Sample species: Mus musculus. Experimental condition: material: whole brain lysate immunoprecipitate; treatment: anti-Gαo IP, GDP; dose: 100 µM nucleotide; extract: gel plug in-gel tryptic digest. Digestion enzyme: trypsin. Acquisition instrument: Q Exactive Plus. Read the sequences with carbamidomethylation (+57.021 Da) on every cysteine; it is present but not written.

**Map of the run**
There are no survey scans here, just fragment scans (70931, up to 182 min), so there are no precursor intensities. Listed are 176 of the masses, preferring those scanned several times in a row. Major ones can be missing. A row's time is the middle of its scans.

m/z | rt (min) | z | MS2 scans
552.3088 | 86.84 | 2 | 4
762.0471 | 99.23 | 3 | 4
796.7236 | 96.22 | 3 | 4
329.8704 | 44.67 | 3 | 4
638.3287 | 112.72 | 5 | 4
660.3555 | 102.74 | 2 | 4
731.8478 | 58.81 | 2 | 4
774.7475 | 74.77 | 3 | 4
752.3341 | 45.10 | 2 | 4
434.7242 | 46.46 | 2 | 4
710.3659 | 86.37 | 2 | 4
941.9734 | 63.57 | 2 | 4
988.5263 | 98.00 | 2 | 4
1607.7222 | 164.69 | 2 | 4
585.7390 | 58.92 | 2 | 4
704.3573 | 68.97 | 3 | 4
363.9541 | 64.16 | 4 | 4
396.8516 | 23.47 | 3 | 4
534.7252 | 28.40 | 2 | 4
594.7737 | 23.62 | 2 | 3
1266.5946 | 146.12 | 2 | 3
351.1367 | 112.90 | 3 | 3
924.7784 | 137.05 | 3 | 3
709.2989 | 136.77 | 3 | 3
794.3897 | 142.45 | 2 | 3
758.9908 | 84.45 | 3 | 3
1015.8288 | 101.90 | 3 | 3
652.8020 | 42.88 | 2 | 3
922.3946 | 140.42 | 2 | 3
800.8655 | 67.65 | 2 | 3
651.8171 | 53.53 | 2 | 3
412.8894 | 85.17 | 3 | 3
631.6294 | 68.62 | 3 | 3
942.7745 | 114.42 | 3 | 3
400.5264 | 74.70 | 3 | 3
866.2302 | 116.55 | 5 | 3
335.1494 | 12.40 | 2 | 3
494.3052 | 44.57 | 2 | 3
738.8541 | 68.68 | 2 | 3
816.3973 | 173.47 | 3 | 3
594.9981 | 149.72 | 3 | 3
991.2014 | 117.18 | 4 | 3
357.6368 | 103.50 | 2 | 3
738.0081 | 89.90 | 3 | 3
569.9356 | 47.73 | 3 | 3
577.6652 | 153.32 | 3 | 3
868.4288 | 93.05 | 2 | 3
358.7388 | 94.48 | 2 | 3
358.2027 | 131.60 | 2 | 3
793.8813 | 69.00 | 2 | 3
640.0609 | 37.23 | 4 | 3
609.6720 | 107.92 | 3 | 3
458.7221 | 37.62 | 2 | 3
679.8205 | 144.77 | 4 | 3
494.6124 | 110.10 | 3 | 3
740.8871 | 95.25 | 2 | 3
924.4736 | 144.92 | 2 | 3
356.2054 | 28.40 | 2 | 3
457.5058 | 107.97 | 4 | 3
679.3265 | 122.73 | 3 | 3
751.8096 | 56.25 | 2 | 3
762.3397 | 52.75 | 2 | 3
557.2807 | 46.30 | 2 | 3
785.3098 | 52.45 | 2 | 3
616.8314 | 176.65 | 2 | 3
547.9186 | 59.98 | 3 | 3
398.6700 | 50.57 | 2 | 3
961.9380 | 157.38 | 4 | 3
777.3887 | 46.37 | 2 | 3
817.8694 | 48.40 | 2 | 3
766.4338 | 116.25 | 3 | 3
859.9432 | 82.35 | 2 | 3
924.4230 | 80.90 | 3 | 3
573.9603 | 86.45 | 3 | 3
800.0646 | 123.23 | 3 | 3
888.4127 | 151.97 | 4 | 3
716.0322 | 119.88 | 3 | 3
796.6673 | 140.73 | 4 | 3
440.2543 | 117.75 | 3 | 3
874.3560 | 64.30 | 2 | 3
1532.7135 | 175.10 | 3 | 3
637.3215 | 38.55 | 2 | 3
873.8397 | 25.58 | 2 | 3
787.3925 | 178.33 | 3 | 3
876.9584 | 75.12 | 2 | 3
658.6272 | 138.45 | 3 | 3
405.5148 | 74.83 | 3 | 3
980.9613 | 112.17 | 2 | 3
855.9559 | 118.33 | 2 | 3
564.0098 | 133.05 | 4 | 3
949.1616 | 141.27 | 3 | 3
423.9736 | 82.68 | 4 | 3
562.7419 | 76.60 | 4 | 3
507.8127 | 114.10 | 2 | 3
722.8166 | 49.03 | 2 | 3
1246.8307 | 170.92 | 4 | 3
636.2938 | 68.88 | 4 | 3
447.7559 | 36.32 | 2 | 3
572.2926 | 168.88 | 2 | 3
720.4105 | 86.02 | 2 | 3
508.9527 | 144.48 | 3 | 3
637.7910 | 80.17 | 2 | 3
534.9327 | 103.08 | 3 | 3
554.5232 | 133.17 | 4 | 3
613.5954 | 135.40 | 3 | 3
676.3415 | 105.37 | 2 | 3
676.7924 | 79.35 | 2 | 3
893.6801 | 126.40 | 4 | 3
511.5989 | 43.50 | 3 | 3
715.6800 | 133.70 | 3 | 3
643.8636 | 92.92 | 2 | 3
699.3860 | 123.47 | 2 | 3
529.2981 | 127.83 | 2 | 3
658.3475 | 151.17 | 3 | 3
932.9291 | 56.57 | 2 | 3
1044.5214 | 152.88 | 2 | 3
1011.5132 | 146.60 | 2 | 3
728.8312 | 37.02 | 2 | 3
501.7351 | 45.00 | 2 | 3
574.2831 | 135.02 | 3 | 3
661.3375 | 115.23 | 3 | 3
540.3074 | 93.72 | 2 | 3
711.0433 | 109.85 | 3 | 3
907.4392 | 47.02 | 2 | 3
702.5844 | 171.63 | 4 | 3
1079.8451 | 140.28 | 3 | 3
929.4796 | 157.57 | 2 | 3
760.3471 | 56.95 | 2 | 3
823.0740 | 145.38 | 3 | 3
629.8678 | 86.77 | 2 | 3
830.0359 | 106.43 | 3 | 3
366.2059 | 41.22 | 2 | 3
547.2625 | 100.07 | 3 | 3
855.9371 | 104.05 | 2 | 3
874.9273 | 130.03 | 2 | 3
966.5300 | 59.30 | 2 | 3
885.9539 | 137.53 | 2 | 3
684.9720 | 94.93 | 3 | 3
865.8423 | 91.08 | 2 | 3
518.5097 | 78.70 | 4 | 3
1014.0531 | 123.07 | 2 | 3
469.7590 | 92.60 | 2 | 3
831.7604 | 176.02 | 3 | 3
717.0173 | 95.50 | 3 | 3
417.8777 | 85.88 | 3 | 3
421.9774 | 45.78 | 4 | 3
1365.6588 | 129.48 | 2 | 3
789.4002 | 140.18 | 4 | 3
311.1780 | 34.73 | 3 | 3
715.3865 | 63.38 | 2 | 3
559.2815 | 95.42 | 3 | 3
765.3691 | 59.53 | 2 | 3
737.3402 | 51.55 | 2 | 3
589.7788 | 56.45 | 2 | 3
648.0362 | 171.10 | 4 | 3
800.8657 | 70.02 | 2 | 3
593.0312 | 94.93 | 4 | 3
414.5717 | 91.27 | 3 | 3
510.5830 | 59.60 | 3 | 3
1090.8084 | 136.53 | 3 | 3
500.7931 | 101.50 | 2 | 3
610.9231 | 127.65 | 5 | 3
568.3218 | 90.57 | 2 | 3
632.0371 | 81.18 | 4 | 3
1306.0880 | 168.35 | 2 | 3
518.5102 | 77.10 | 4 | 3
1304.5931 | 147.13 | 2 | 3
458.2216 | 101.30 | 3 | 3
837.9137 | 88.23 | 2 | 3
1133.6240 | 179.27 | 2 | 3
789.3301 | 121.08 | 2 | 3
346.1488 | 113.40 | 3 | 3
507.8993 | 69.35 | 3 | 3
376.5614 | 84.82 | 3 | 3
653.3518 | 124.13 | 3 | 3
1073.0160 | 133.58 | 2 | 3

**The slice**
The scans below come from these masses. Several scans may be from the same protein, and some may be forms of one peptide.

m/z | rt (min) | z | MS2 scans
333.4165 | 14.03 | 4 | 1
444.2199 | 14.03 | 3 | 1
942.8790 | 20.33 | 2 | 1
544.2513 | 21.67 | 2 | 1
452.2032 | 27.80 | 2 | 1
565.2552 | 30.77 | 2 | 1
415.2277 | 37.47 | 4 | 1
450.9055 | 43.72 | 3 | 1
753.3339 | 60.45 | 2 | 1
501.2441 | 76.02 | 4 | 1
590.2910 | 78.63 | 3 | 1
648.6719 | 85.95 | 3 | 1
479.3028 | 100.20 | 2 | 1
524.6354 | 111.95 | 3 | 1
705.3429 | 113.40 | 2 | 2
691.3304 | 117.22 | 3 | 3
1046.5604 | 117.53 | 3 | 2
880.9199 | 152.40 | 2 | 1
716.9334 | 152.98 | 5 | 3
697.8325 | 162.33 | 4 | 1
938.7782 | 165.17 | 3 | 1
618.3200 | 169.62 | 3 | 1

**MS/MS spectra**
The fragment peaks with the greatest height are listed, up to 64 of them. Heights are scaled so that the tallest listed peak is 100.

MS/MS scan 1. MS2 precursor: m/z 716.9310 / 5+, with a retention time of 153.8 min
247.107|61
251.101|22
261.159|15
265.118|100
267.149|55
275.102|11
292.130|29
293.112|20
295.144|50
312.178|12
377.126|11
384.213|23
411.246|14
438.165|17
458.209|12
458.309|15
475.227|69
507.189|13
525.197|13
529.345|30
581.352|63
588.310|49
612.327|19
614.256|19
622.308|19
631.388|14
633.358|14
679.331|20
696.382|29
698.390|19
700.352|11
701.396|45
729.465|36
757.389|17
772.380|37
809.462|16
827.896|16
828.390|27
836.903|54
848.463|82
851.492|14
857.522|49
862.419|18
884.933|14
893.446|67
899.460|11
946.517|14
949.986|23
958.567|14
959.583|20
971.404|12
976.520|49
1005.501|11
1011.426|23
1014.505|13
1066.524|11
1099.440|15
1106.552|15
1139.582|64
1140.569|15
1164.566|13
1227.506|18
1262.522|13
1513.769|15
Candidates:
1) EYYSEADASHCIQQILESVNHCHLN[Deamidated]GIVHR (prob. 90%)
Source protein: Calcium/calmodulin-dependent protein kinase type II subunit delta (Camk2d, Q6PHZ2)
Explained peaks: 265.118 (a2), 275.102 (b2-H2O), 293.112 (b2), 312.178 (y2), 411.246 (y3), 438.165 (b3-H2O), 525.197 (b4-H2O), 581.352 (y5), 622.308 (y10 2+), 679.331 (y11 2+), 696.382 (y6), 772.380 (y13 2+), 809.462 (y7), 827.896 (y14-H2O 2+), 828.390 (y14-NH3 2+), 836.903 (y14 2+), 884.933 (y15-NH3 2+), 893.446 (y15 2+), 946.517 (y8), 949.986 (y16 2+), 1005.501 (y17-NH3 2+), 1106.552 (y9)

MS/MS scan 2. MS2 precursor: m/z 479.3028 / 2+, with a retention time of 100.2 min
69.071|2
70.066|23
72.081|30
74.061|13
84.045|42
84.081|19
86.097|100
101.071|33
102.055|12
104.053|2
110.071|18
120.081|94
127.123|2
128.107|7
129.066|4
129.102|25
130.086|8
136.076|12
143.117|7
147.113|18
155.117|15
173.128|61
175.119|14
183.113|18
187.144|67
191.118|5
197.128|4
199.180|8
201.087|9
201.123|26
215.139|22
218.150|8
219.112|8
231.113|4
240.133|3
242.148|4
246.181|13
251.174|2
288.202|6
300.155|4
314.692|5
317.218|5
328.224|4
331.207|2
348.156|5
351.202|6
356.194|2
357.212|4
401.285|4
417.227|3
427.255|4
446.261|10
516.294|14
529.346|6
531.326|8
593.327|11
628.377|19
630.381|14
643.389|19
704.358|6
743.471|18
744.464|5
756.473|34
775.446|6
Candidates:
1) TLLLAEVAK (prob. 99%)
Source protein: NACHT and WD repeat domain-containing protein 2 (Nwd2, Q6P5U7)
Explained peaks: 72.081 (imm(V)), 74.061 (a1), 84.045 (imm(E-H2O)), 84.081 (imm(K-NH3)), 86.097 (imm(L/I)), 102.055 (imm(E)), 129.102 (y1-H2O), 130.086 (y1-NH3), 147.113 (y1), 187.144 (a2), 197.128 (b2-H2O), 201.123 (y2-NH3), 215.139 (b2), 218.150 (y2), 300.155 (AEV internal), 317.218 (y3), 328.224 (b3), 427.255 (LLAE internal), 446.261 (y4), 630.381 (y6), 743.471 (y7)

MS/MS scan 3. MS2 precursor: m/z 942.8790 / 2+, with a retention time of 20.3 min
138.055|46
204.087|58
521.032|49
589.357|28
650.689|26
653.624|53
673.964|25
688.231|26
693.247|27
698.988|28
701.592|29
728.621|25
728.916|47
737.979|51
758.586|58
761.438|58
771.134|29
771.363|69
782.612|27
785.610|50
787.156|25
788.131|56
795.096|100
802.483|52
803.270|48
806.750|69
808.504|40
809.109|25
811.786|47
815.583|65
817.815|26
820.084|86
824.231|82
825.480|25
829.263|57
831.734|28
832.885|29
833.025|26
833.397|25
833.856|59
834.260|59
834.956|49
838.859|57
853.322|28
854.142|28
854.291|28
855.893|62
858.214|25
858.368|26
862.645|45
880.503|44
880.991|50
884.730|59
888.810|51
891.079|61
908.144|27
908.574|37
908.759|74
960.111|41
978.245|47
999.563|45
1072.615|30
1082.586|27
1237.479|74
Candidates: unknown

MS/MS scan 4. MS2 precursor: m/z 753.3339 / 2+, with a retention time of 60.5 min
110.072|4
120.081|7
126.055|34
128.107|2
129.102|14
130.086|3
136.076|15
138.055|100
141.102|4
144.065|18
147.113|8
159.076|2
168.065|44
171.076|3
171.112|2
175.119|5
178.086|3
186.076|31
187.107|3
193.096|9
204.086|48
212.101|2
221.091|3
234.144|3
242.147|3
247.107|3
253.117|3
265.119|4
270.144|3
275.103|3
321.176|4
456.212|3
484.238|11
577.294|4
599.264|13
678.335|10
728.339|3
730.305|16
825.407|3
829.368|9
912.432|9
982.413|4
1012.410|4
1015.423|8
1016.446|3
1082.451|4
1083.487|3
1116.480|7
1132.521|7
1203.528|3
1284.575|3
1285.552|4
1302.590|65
Candidates:
1) VSTGEVMDYSSK + O-linked sugar of composition HexNAc1 (+203.079 Da) (site open) (prob. 90%)
Source protein: Protein piccolo (Pclo, Q9QYX7)
Explained peaks: 129.102 (y1-H2O), 130.086 (y1-NH3), 136.076 (imm(Y)), 138.055 (HexNAc fragment), 144.065 (HexNAc fragment), 147.113 (y1), 159.076 (TG internal), 168.065 (HexNAc-2H2O), 186.076 (HexNAc-H2O), 187.107 (b2), 204.086 (HexNAc), 234.144 (y2), 270.144 (b3-H2O), 321.176 (y3), 456.212 (b5-H2O), 484.238 (y4), 599.264 (y5), 730.305 (y6), 829.368 (y7), 982.413 (b9), 1015.423 (y9), 1116.480 (y10), 1203.528 (y11), 1302.590 (Y0)

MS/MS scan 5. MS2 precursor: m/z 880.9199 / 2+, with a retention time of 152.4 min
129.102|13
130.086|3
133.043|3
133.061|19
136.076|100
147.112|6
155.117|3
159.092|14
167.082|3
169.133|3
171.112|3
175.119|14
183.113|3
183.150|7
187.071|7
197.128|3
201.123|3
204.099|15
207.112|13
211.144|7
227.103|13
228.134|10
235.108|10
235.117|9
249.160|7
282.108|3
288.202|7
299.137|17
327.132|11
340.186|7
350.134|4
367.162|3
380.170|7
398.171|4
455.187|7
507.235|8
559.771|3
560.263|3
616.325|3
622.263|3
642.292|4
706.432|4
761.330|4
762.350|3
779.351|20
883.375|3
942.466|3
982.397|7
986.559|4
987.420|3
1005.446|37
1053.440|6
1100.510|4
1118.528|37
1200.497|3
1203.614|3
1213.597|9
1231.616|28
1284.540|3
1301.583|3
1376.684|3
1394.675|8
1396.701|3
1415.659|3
Candidates: no peptide assigned

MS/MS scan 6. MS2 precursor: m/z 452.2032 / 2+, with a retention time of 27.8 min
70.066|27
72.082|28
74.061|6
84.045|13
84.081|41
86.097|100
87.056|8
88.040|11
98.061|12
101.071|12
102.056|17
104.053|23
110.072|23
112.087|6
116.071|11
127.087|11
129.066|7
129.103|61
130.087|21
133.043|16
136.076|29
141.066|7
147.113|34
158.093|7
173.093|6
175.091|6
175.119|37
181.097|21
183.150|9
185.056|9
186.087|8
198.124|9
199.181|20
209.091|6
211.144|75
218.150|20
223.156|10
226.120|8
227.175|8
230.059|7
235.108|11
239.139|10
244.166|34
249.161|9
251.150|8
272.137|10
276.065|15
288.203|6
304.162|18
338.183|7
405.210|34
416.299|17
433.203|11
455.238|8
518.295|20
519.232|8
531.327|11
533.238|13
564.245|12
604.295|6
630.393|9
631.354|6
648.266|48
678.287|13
Candidates: none found

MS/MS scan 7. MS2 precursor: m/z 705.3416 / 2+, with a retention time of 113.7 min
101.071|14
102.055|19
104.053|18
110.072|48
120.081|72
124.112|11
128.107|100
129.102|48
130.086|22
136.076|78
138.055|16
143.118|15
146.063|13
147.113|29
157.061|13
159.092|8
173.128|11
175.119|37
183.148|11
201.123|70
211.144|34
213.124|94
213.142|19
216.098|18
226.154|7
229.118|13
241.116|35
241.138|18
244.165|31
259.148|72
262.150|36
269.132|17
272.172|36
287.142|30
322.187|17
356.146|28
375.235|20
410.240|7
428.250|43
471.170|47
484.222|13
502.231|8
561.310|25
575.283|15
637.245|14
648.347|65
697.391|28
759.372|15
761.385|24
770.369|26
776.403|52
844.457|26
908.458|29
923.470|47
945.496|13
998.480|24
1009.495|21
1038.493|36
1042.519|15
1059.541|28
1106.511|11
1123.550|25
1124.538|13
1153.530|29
Candidates: none found

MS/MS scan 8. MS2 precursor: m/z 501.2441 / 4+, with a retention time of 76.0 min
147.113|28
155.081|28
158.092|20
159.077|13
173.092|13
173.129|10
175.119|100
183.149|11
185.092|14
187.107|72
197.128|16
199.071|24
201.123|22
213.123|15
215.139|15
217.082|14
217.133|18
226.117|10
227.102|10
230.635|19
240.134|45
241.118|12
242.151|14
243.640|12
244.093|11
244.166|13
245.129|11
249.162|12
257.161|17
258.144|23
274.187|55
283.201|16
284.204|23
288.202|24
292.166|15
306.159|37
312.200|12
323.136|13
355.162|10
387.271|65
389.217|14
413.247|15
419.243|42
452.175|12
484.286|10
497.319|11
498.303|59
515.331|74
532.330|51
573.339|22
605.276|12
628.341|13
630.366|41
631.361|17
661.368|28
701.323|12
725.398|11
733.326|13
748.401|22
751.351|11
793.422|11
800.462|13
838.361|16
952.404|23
Candidates:
1) KEPFFHGHDNYDQLVR (prob. 90%)
Source protein: Casein kinase II subunit alpha (Csnk2a1, Q60737)
Explained peaks: 158.092 (y1-NH3), 175.119 (y1), 240.134 (b2-H2O), 241.118 (b2-NH3), 257.161 (y2-NH3), 258.144 (b2), 274.187 (y2), 387.271 (y3), 497.319 (y4-H2O), 498.303 (y4-NH3), 515.331 (y4), 605.276 (b10 2+), 793.422 (y6)

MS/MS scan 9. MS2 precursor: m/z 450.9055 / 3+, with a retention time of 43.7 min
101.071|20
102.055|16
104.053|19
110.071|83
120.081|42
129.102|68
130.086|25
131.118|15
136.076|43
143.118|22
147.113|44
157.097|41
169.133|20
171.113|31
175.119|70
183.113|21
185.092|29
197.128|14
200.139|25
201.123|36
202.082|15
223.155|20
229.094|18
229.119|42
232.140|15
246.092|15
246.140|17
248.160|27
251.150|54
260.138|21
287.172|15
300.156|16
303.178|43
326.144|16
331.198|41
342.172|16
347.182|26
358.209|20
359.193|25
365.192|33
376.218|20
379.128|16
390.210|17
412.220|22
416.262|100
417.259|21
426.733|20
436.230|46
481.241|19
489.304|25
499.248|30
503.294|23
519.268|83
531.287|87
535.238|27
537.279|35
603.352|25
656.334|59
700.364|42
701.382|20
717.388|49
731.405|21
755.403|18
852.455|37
Candidates:
1) SPSGGLPVSTHPSK (prob. 90%)
Source protein: Protein piccolo (Pclo, Q9QYX7)
Explained peaks: 110.071 (imm(H)), 129.102 (y1-H2O), 130.086 (y1-NH3), 147.113 (y1), 157.097 (a2), 185.092 (b2), 202.082 (SGG internal), 326.144 (STH internal), 331.198 (y3), 412.220 (PSGGL internal), 426.733 (y8 2+), 481.241 (b6-H2O), 499.248 (b6), 531.287 (y11-H2O 2+), 656.334 (y6), 755.403 (y7), 852.455 (y8)

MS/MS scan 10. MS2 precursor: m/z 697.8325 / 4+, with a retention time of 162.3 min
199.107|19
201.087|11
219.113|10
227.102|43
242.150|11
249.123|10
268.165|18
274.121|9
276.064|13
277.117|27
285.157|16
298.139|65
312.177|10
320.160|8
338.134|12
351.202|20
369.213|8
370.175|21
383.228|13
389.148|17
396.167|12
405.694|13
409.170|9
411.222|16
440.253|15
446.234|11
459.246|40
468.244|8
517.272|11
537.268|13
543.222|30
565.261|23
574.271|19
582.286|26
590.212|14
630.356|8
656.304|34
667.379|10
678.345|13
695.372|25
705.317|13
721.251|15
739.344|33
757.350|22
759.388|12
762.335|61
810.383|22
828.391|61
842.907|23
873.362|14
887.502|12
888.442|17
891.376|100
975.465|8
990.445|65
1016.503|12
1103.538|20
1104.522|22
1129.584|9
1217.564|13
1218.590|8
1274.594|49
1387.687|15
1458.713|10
Candidates:
1) ICDPGLTAFEPEALGNLVEGMDFHR (prob. 99%)
Source protein: Calcium/calmodulin-dependent protein kinase type II subunit delta (Camk2d, Q6PHZ2)
Explained peaks: 199.107 (EP-CO internal), 201.087 (EA internal), 219.113 (AF internal), 227.102 (EP internal), 242.150 (ALG internal), 249.123 (FE-CO internal), 268.165 (PGL internal), 274.121 (b2), 276.064 (CD internal), 277.117 (FE internal), 285.157 (LGN internal), 298.139 (PEA internal), 312.177 (y2), 320.160 (TAF internal), 369.213 (PGLT internal), 389.148 (b3), 411.222 (PEAL internal), 440.253 (PGLTA internal), 459.246 (y3), 468.244 (PEALG internal), 543.222 (b5), 574.271 (y4), 582.286 (PEALGN internal), 656.304 (b6), 705.317 (y5), 739.344 (b7-H2O), 757.350 (b7), 762.335 (y6), 810.383 (b8-H2O), 828.391 (b8), 842.907 (y15 2+), 873.362 (y7-H2O), 891.376 (y7), 975.465 (b9), 990.445 (y8), 1103.538 (y9), 1217.564 (y10), 1274.594 (y11), 1387.687 (y12), 1458.713 (y13)

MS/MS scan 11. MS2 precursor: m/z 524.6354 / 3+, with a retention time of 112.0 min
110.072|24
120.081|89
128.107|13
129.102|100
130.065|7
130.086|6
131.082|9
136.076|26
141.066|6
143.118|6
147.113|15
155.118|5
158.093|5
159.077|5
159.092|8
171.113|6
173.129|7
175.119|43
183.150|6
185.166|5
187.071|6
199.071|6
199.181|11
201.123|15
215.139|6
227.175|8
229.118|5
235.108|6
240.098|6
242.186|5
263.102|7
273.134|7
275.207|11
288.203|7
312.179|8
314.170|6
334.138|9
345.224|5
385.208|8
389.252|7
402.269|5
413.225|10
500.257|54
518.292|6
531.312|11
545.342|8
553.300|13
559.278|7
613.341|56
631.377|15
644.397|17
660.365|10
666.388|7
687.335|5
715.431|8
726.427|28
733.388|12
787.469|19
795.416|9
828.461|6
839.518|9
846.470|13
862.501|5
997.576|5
Candidates:
1) IKFDAGTLLLSTHR (prob. 98%)
Source protein: Vacuolar protein-sorting-associated protein 36 (Vps36, Q91XD6)
Explained peaks: 110.072 (imm(H)), 120.081 (imm(F)), 131.082 (GT-CO internal), 141.066 (GT-H2O internal), 158.093 (y1-NH3), 159.077 (GT internal), 173.129 (LS-CO internal), 175.119 (y1), 187.071 (DA internal), 199.181 (LL-CO internal), 201.123 (LS internal), 215.139 (TL internal), 227.175 (LL internal), 235.108 (FD-CO internal), 242.186 (b2), 263.102 (FD internal), 312.179 (y2), 334.138 (FDA internal), 389.252 (b3), 413.225 (y3), 500.257 (y4), 613.341 (y5), 726.427 (y6), 733.388 (b7), 828.461 (b8-H2O), 839.518 (y7), 846.470 (b8), 997.576 (y9)

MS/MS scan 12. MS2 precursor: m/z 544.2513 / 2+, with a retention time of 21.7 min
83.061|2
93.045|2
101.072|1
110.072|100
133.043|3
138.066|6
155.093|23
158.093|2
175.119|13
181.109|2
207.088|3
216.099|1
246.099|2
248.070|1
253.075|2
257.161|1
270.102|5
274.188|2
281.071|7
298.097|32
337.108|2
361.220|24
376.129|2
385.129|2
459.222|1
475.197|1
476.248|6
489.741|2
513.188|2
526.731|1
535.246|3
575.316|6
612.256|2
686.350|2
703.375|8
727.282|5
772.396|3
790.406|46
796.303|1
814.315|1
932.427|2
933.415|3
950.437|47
Candidates:
1) HCSQVDSVR (prob. 99%)
Source protein: Src substrate cortactin (Cttn, Q60598)
Explained peaks: 101.072 (imm(Q)), 110.072 (imm(H)), 133.043 (imm(C(cam))), 158.093 (y1-NH3), 175.119 (y1), 216.099 (SQ internal), 248.070 (CS internal), 257.161 (y2-NH3), 270.102 (a2), 274.188 (y2), 298.097 (b2), 361.220 (y3), 376.129 (CSQ internal), 385.129 (b3), 459.222 (y4-NH3), 475.197 (CSQV internal), 476.248 (y4), 513.188 (b4), 535.246 (parent-H2O 2+), 575.316 (y5), 612.256 (b5), 686.350 (y6-NH3), 703.375 (y6), 727.282 (b6), 772.396 (y7-H2O), 790.406 (y7), 796.303 (b7-H2O), 814.315 (b7), 932.427 (y8-H2O), 933.415 (y8-NH3), 950.437 (y8)

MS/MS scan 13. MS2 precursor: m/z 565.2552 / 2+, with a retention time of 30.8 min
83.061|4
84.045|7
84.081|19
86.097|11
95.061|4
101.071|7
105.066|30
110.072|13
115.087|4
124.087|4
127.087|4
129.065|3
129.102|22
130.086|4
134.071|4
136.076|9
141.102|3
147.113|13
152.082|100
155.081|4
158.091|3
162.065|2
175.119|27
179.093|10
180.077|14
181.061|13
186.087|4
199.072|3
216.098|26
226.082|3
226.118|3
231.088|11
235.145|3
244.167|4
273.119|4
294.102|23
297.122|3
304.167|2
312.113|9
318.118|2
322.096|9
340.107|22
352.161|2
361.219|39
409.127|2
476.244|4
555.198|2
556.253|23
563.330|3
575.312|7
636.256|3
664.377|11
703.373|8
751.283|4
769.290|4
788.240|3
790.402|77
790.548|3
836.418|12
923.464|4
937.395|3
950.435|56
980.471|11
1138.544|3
Relative to scan 12, the neutral mass is about 42.01 Da heavier. Recurring here: scan 12's y1, y3, y4, y5, y6, y7 and y8. Moved by the same mass: scan 12's b2 to 340.107, b4 to 555.198, b6 to 769.290.
Candidates:
1) [Acetyl]-HCSQVDSVR (prob. 90%)
Source protein: Src substrate cortactin (Cttn, Q60598)
Explained peaks: 84.045 (imm(Q-NH3)), 101.071 (imm(Q)), 110.072 (imm(H)), 152.082 (a1), 158.091 (y1-NH3), 175.119 (y1), 180.077 (b1), 216.098 (SQ internal), 312.113 (a2), 322.096 (b2-H2O), 340.107 (b2), 361.219 (y3), 409.127 (b3-H2O), 476.244 (y4), 555.198 (b4), 556.253 (parent-H2O 2+), 575.312 (y5), 636.256 (b5-H2O), 703.373 (y6), 751.283 (b6-H2O), 769.290 (b6), 790.402 (y7), 937.395 (b8-H2O), 950.435 (y8)

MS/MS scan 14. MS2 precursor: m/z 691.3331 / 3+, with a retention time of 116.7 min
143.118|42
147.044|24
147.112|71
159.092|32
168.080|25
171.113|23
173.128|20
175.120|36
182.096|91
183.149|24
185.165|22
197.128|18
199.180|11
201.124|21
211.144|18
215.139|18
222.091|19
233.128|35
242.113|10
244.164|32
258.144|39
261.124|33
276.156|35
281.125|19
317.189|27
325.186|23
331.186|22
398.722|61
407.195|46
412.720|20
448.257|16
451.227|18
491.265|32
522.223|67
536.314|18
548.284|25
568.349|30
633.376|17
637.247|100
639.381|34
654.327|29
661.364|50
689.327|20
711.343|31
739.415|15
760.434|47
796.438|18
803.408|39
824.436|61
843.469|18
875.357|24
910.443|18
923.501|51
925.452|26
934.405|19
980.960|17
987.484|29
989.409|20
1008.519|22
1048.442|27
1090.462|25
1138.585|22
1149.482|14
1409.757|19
Candidates: not identified

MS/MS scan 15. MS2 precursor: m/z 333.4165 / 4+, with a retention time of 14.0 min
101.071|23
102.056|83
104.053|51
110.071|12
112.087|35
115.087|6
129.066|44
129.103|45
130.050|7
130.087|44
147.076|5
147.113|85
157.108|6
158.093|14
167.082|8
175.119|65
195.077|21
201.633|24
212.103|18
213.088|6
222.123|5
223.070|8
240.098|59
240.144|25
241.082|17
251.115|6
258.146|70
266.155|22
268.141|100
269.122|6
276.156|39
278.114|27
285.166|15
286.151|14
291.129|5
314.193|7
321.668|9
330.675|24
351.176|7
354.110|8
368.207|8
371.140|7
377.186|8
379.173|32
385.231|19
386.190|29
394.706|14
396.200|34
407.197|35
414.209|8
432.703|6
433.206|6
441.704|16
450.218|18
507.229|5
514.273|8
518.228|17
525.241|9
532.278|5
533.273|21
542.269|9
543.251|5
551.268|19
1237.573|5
Candidates:
1) ERQEQEEARR (prob. 99%)
Source protein: Src substrate cortactin (Cttn, Q60598)
Explained peaks: 101.071 (imm(Q)), 102.056 (a1), 112.087 (imm(R-NH3)), 157.108 (y1-H2O), 158.093 (y1-NH3), 175.119 (y1), 201.633 (y3 2+), 266.155 (y4 2+), 268.141 (b2-H2O), 269.122 (b2-NH3), 286.151 (b2), 314.193 (y2-NH3), 321.668 (y5-H2O 2+), 330.675 (y5 2+), 385.231 (y3-NH3), 386.190 (b9 3+), 394.706 (y6 2+), 396.200 (b3-H2O), 414.209 (b3), 450.218 (y7-H2O 2+), 514.273 (y4-NH3), 525.241 (b4-H2O), 542.269 (RQEQ internal), 543.251 (b4)

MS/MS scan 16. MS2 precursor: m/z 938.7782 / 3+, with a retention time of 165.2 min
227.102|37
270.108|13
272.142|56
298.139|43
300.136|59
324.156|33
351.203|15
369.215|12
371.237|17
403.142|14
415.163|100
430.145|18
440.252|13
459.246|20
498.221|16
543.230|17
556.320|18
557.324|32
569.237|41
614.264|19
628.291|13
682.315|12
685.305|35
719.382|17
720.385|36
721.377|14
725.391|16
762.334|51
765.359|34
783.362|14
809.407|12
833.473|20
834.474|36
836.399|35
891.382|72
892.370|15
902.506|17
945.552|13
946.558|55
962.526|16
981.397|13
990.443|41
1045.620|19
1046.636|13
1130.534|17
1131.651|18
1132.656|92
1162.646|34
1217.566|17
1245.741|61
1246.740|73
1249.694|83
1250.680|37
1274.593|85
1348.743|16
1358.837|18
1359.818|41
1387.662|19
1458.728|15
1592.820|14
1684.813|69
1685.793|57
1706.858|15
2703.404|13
Relative to scan 10, the neutral mass is about 26.01 Da heavier. Recurring here: scan 10's y3, y6, y7, y8, y10, y11, y12 and y13. Moved by the same mass: scan 10's b2 to 300.136, b3 to 415.163, b5 to 569.237, b6 to 682.315, b7 to 783.362.
Candidates:
1) [Delta:H(2)C(2)]-ICDPGLTAFEPEALGNLVEGMDFHR (prob. 90%)
Source protein: Calcium/calmodulin-dependent protein kinase type II subunit delta (Camk2d, Q6PHZ2)
Explained peaks: 270.108 (DPG internal), 272.142 (a2), 298.139 (PEA internal), 300.136 (b2), 369.215 (PGLT internal), 415.163 (b3), 440.252 (PGLTA internal), 459.246 (y3), 569.237 (b5), 682.315 (b6), 762.334 (y6), 765.359 (b7-H2O), 783.362 (b7), 836.399 (b8-H2O), 891.382 (y7), 990.443 (y8), 1130.534 (b10), 1217.566 (y10), 1274.593 (y11), 1387.662 (y12), 1458.728 (y13), 1684.813 (y15)

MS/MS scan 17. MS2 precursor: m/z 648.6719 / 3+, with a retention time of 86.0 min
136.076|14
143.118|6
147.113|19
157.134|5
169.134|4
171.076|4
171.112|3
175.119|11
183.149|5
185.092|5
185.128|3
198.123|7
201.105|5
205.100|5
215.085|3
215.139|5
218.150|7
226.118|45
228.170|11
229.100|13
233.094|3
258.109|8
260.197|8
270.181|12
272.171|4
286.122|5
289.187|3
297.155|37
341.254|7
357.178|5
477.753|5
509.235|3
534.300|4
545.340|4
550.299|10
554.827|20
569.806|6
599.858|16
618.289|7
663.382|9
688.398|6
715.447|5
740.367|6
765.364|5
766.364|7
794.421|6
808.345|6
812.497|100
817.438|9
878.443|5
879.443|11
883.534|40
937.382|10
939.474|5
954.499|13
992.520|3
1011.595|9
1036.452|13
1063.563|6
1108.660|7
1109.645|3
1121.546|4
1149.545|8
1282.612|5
Candidates:
1) VKLPSHSDGTQMIFNAAK (prob. 90%)
Source protein: Protein unc-13 homolog A (Unc13a, Q4KUS2)
Explained peaks: 147.113 (y1), 218.150 (y2), 228.170 (b2), 289.187 (y3), 341.254 (b3), 550.299 (y5), 663.382 (y6), 794.421 (y7), 1282.612 (y12)

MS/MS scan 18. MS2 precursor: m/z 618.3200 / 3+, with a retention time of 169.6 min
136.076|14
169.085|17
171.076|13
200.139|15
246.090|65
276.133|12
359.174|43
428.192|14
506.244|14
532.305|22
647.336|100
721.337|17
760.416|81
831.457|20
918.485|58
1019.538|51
Candidates:
1) MNLFQSITSALDNSLAK (prob. 99%)
Source protein: 2-oxoisovalerate dehydrogenase subunit beta, mitochondrial (Bckdhb, Q6P3A8)
Explained peaks: 200.139 (y2-H2O), 246.090 (b2), 276.133 (FQ internal), 359.174 (b3), 506.244 (b4), 532.305 (y5), 647.336 (y6), 721.337 (b6), 760.416 (y7), 831.457 (y8), 918.485 (y9), 1019.538 (y10)

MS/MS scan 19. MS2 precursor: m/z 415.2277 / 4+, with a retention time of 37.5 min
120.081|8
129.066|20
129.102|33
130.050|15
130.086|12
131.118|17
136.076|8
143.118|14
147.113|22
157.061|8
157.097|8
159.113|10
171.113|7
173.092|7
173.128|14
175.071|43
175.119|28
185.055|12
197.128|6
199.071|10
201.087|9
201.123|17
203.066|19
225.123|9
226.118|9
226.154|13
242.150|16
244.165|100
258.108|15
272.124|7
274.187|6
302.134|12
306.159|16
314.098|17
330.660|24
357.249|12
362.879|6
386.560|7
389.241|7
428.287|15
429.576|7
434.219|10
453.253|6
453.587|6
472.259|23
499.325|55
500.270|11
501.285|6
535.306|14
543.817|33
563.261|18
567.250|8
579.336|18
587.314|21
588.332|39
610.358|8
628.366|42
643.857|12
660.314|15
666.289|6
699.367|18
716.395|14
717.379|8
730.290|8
Candidates:
1) GSVGAEAPGRPPGPRPR (prob. 80%)
Source protein: MKIAA1232 protein (Dlg3, Q80TH1), if the peptide is right
Explained peaks: 175.119 (y1), 226.118 (b3-H2O), 362.879 (y10 3+), 386.560 (y11 3+), 429.576 (y12 3+), 453.253 (y13 3+), 453.587 (y13 3+ iso1), 472.259 (y14 3+), 535.306 (y10-NH3 2+), 543.817 (y10 2+), 579.336 (y11 2+), 643.857 (y12 2+), 699.367 (y14-NH3 2+)

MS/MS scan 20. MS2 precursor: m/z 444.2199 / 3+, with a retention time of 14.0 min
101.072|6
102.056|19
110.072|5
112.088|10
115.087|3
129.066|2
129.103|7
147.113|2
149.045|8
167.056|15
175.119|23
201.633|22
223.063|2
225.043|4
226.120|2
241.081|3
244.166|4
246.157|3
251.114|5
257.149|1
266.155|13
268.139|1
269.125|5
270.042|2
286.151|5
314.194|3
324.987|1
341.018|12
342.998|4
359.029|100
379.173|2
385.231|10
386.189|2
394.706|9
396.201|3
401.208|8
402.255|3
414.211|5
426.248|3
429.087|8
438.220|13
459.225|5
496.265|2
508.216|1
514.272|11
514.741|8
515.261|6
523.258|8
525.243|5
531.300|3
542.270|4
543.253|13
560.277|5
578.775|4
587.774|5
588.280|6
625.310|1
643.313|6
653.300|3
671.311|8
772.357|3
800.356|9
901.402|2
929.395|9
Same neutral mass as scan 15, in a different charge state and at about the same time. Shared peaks include that scan's b2, b3, b4, y1, y3 2+, y4 2+ and y6 2+.
Candidates:
1) ERQEQEEARR (prob. 99%)
Source protein: Src substrate cortactin (Cttn, Q60598)
Explained peaks: 101.072 (imm(Q)), 102.056 (a1), 112.088 (imm(R-NH3)), 175.119 (y1), 201.633 (y3 2+), 257.149 (y4-H2O 2+), 266.155 (y4 2+), 268.139 (b2-H2O), 269.125 (b2-NH3), 286.151 (b2), 314.194 (y2-NH3), 385.231 (y3-NH3), 386.189 (y6-NH3 2+), 394.706 (y6 2+), 396.201 (b3-H2O), 401.208 (y9 3+), 402.255 (y3), 414.211 (b3), 438.220 (parent-H2O 3+), 459.225 (y7 2+), 514.272 (y4-NH3), 514.741 (y8-NH3 2+), 515.261 (a4), 523.258 (y8 2+), 525.243 (b4-H2O), 531.300 (y4), 542.270 (RQEQ internal), 543.253 (b4), 578.775 (b9 2+), 643.313 (y5-NH3), 653.300 (b5-H2O), 671.311 (b5), 772.357 (a6), 800.356 (b6), 901.402 (a7), 929.395 (b7)

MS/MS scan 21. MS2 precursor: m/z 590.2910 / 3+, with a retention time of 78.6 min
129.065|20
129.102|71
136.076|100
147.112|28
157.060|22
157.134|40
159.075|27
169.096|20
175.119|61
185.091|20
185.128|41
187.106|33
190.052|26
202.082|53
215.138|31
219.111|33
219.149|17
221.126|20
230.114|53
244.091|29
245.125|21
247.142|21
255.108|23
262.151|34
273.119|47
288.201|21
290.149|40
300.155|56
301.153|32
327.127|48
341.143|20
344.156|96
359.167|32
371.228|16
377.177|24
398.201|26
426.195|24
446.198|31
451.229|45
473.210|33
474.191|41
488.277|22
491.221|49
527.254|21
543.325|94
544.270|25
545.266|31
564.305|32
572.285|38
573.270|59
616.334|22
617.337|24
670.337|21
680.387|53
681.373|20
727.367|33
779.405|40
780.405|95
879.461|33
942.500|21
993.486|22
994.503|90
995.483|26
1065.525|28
Candidates: no peptide assigned

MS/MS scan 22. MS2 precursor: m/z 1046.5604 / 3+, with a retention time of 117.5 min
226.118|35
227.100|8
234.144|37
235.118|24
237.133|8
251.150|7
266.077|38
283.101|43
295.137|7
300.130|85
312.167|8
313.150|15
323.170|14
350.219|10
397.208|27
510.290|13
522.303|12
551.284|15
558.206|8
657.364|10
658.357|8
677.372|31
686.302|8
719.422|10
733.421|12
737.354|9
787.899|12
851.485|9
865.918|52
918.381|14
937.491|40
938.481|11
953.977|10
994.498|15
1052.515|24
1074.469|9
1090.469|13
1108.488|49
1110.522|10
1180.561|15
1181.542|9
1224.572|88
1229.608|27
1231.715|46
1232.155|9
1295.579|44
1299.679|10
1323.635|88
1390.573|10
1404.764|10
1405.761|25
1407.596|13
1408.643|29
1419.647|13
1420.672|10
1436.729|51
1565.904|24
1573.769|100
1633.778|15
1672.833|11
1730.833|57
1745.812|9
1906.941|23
Candidates:
1) SNKPIHTIILNPHVHLVGDDAACIAYIR (prob. 90%)
Source protein: Calcium/calmodulin-dependent protein kinase type II subunit delta (Camk2d, Q6PHZ2)
Explained peaks: 312.167 (b3-H2O), 313.150 (b3-NH3), 350.219 (VHL internal), 522.303 (y4), 677.372 (b6), 733.421 (b13 2+), 851.485 (b15 2+), 937.491 (y8), 953.977 (y17 2+), 1052.515 (y9), 1224.572 (y11), 1231.715 (b11), 1299.679 (y23 2+), 1323.635 (y12), 1404.764 (y25 2+), 1436.729 (y13), 1573.769 (y14), 1672.833 (y15), 1906.941 (y17)

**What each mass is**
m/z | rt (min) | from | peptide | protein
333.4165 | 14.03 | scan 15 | ERQEQEEARR | Cttn
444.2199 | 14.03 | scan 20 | ERQEQEEARR | Cttn
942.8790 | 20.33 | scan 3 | unlabelled | -
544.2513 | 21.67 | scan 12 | HCSQVDSVR | Cttn
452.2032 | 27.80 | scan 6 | unlabelled | -
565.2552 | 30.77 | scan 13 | [Acetyl]-HCSQVDSVR | Cttn
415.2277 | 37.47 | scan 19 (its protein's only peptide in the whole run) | GSVGAEAPGRPPGPRPR (uncertain) | Dlg3, if the peptide is right (rests on one peptide)
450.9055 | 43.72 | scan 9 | SPSGGLPVSTHPSK | Pclo
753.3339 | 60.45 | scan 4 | VSTGEVMDYSSK + O-linked sugar of composition HexNAc1 (+203.079 Da) (site open) | Pclo
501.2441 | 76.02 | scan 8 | KEPFFHGHDNYDQLVR | Csnk2a1
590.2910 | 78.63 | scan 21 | unlabelled | -
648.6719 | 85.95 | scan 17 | VKLPSHSDGTQMIFNAAK | Unc13a
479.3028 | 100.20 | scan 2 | TLLLAEVAK | Nwd2
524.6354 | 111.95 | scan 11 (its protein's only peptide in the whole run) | IKFDAGTLLLSTHR | Vps36 (rests on one peptide)
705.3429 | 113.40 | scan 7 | unlabelled | -
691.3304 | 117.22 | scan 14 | unlabelled | -
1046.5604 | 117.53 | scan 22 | SNKPIHTIILNPHVHLVGDDAACIAYIR | Camk2d
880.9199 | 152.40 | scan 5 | unlabelled | -
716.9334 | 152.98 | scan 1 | EYYSEADASHCIQQILESVNHCHLN[Deamidated]GIVHR | Camk2d
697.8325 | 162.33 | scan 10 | ICDPGLTAFEPEALGNLVEGMDFHR | Camk2d
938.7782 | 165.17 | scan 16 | [Delta:H(2)C(2)]-ICDPGLTAFEPEALGNLVEGMDFHR | Camk2d
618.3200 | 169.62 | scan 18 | MNLFQSITSALDNSLAK | Bckdhb

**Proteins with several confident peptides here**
- Scans 1, 10, 16 and 22: 3 peptides of Calcium/calmodulin-dependent protein kinase type II subunit delta (Camk2d, Q6PHZ2). These scans cover residues 106-135, 372-396 and 406-433 of its 499 residues.
- Scans 4 and 9: 2 peptides of Protein piccolo (Pclo, Q9QYX7). These scans cover residues 2306-2319 and 2959-2970 of its 5068 residues.
- Scans 12, 13, 15 and 20: 2 peptides of Src substrate cortactin (Cttn, Q60598). These scans cover residues 111-119 and 380-389 of its 546 residues.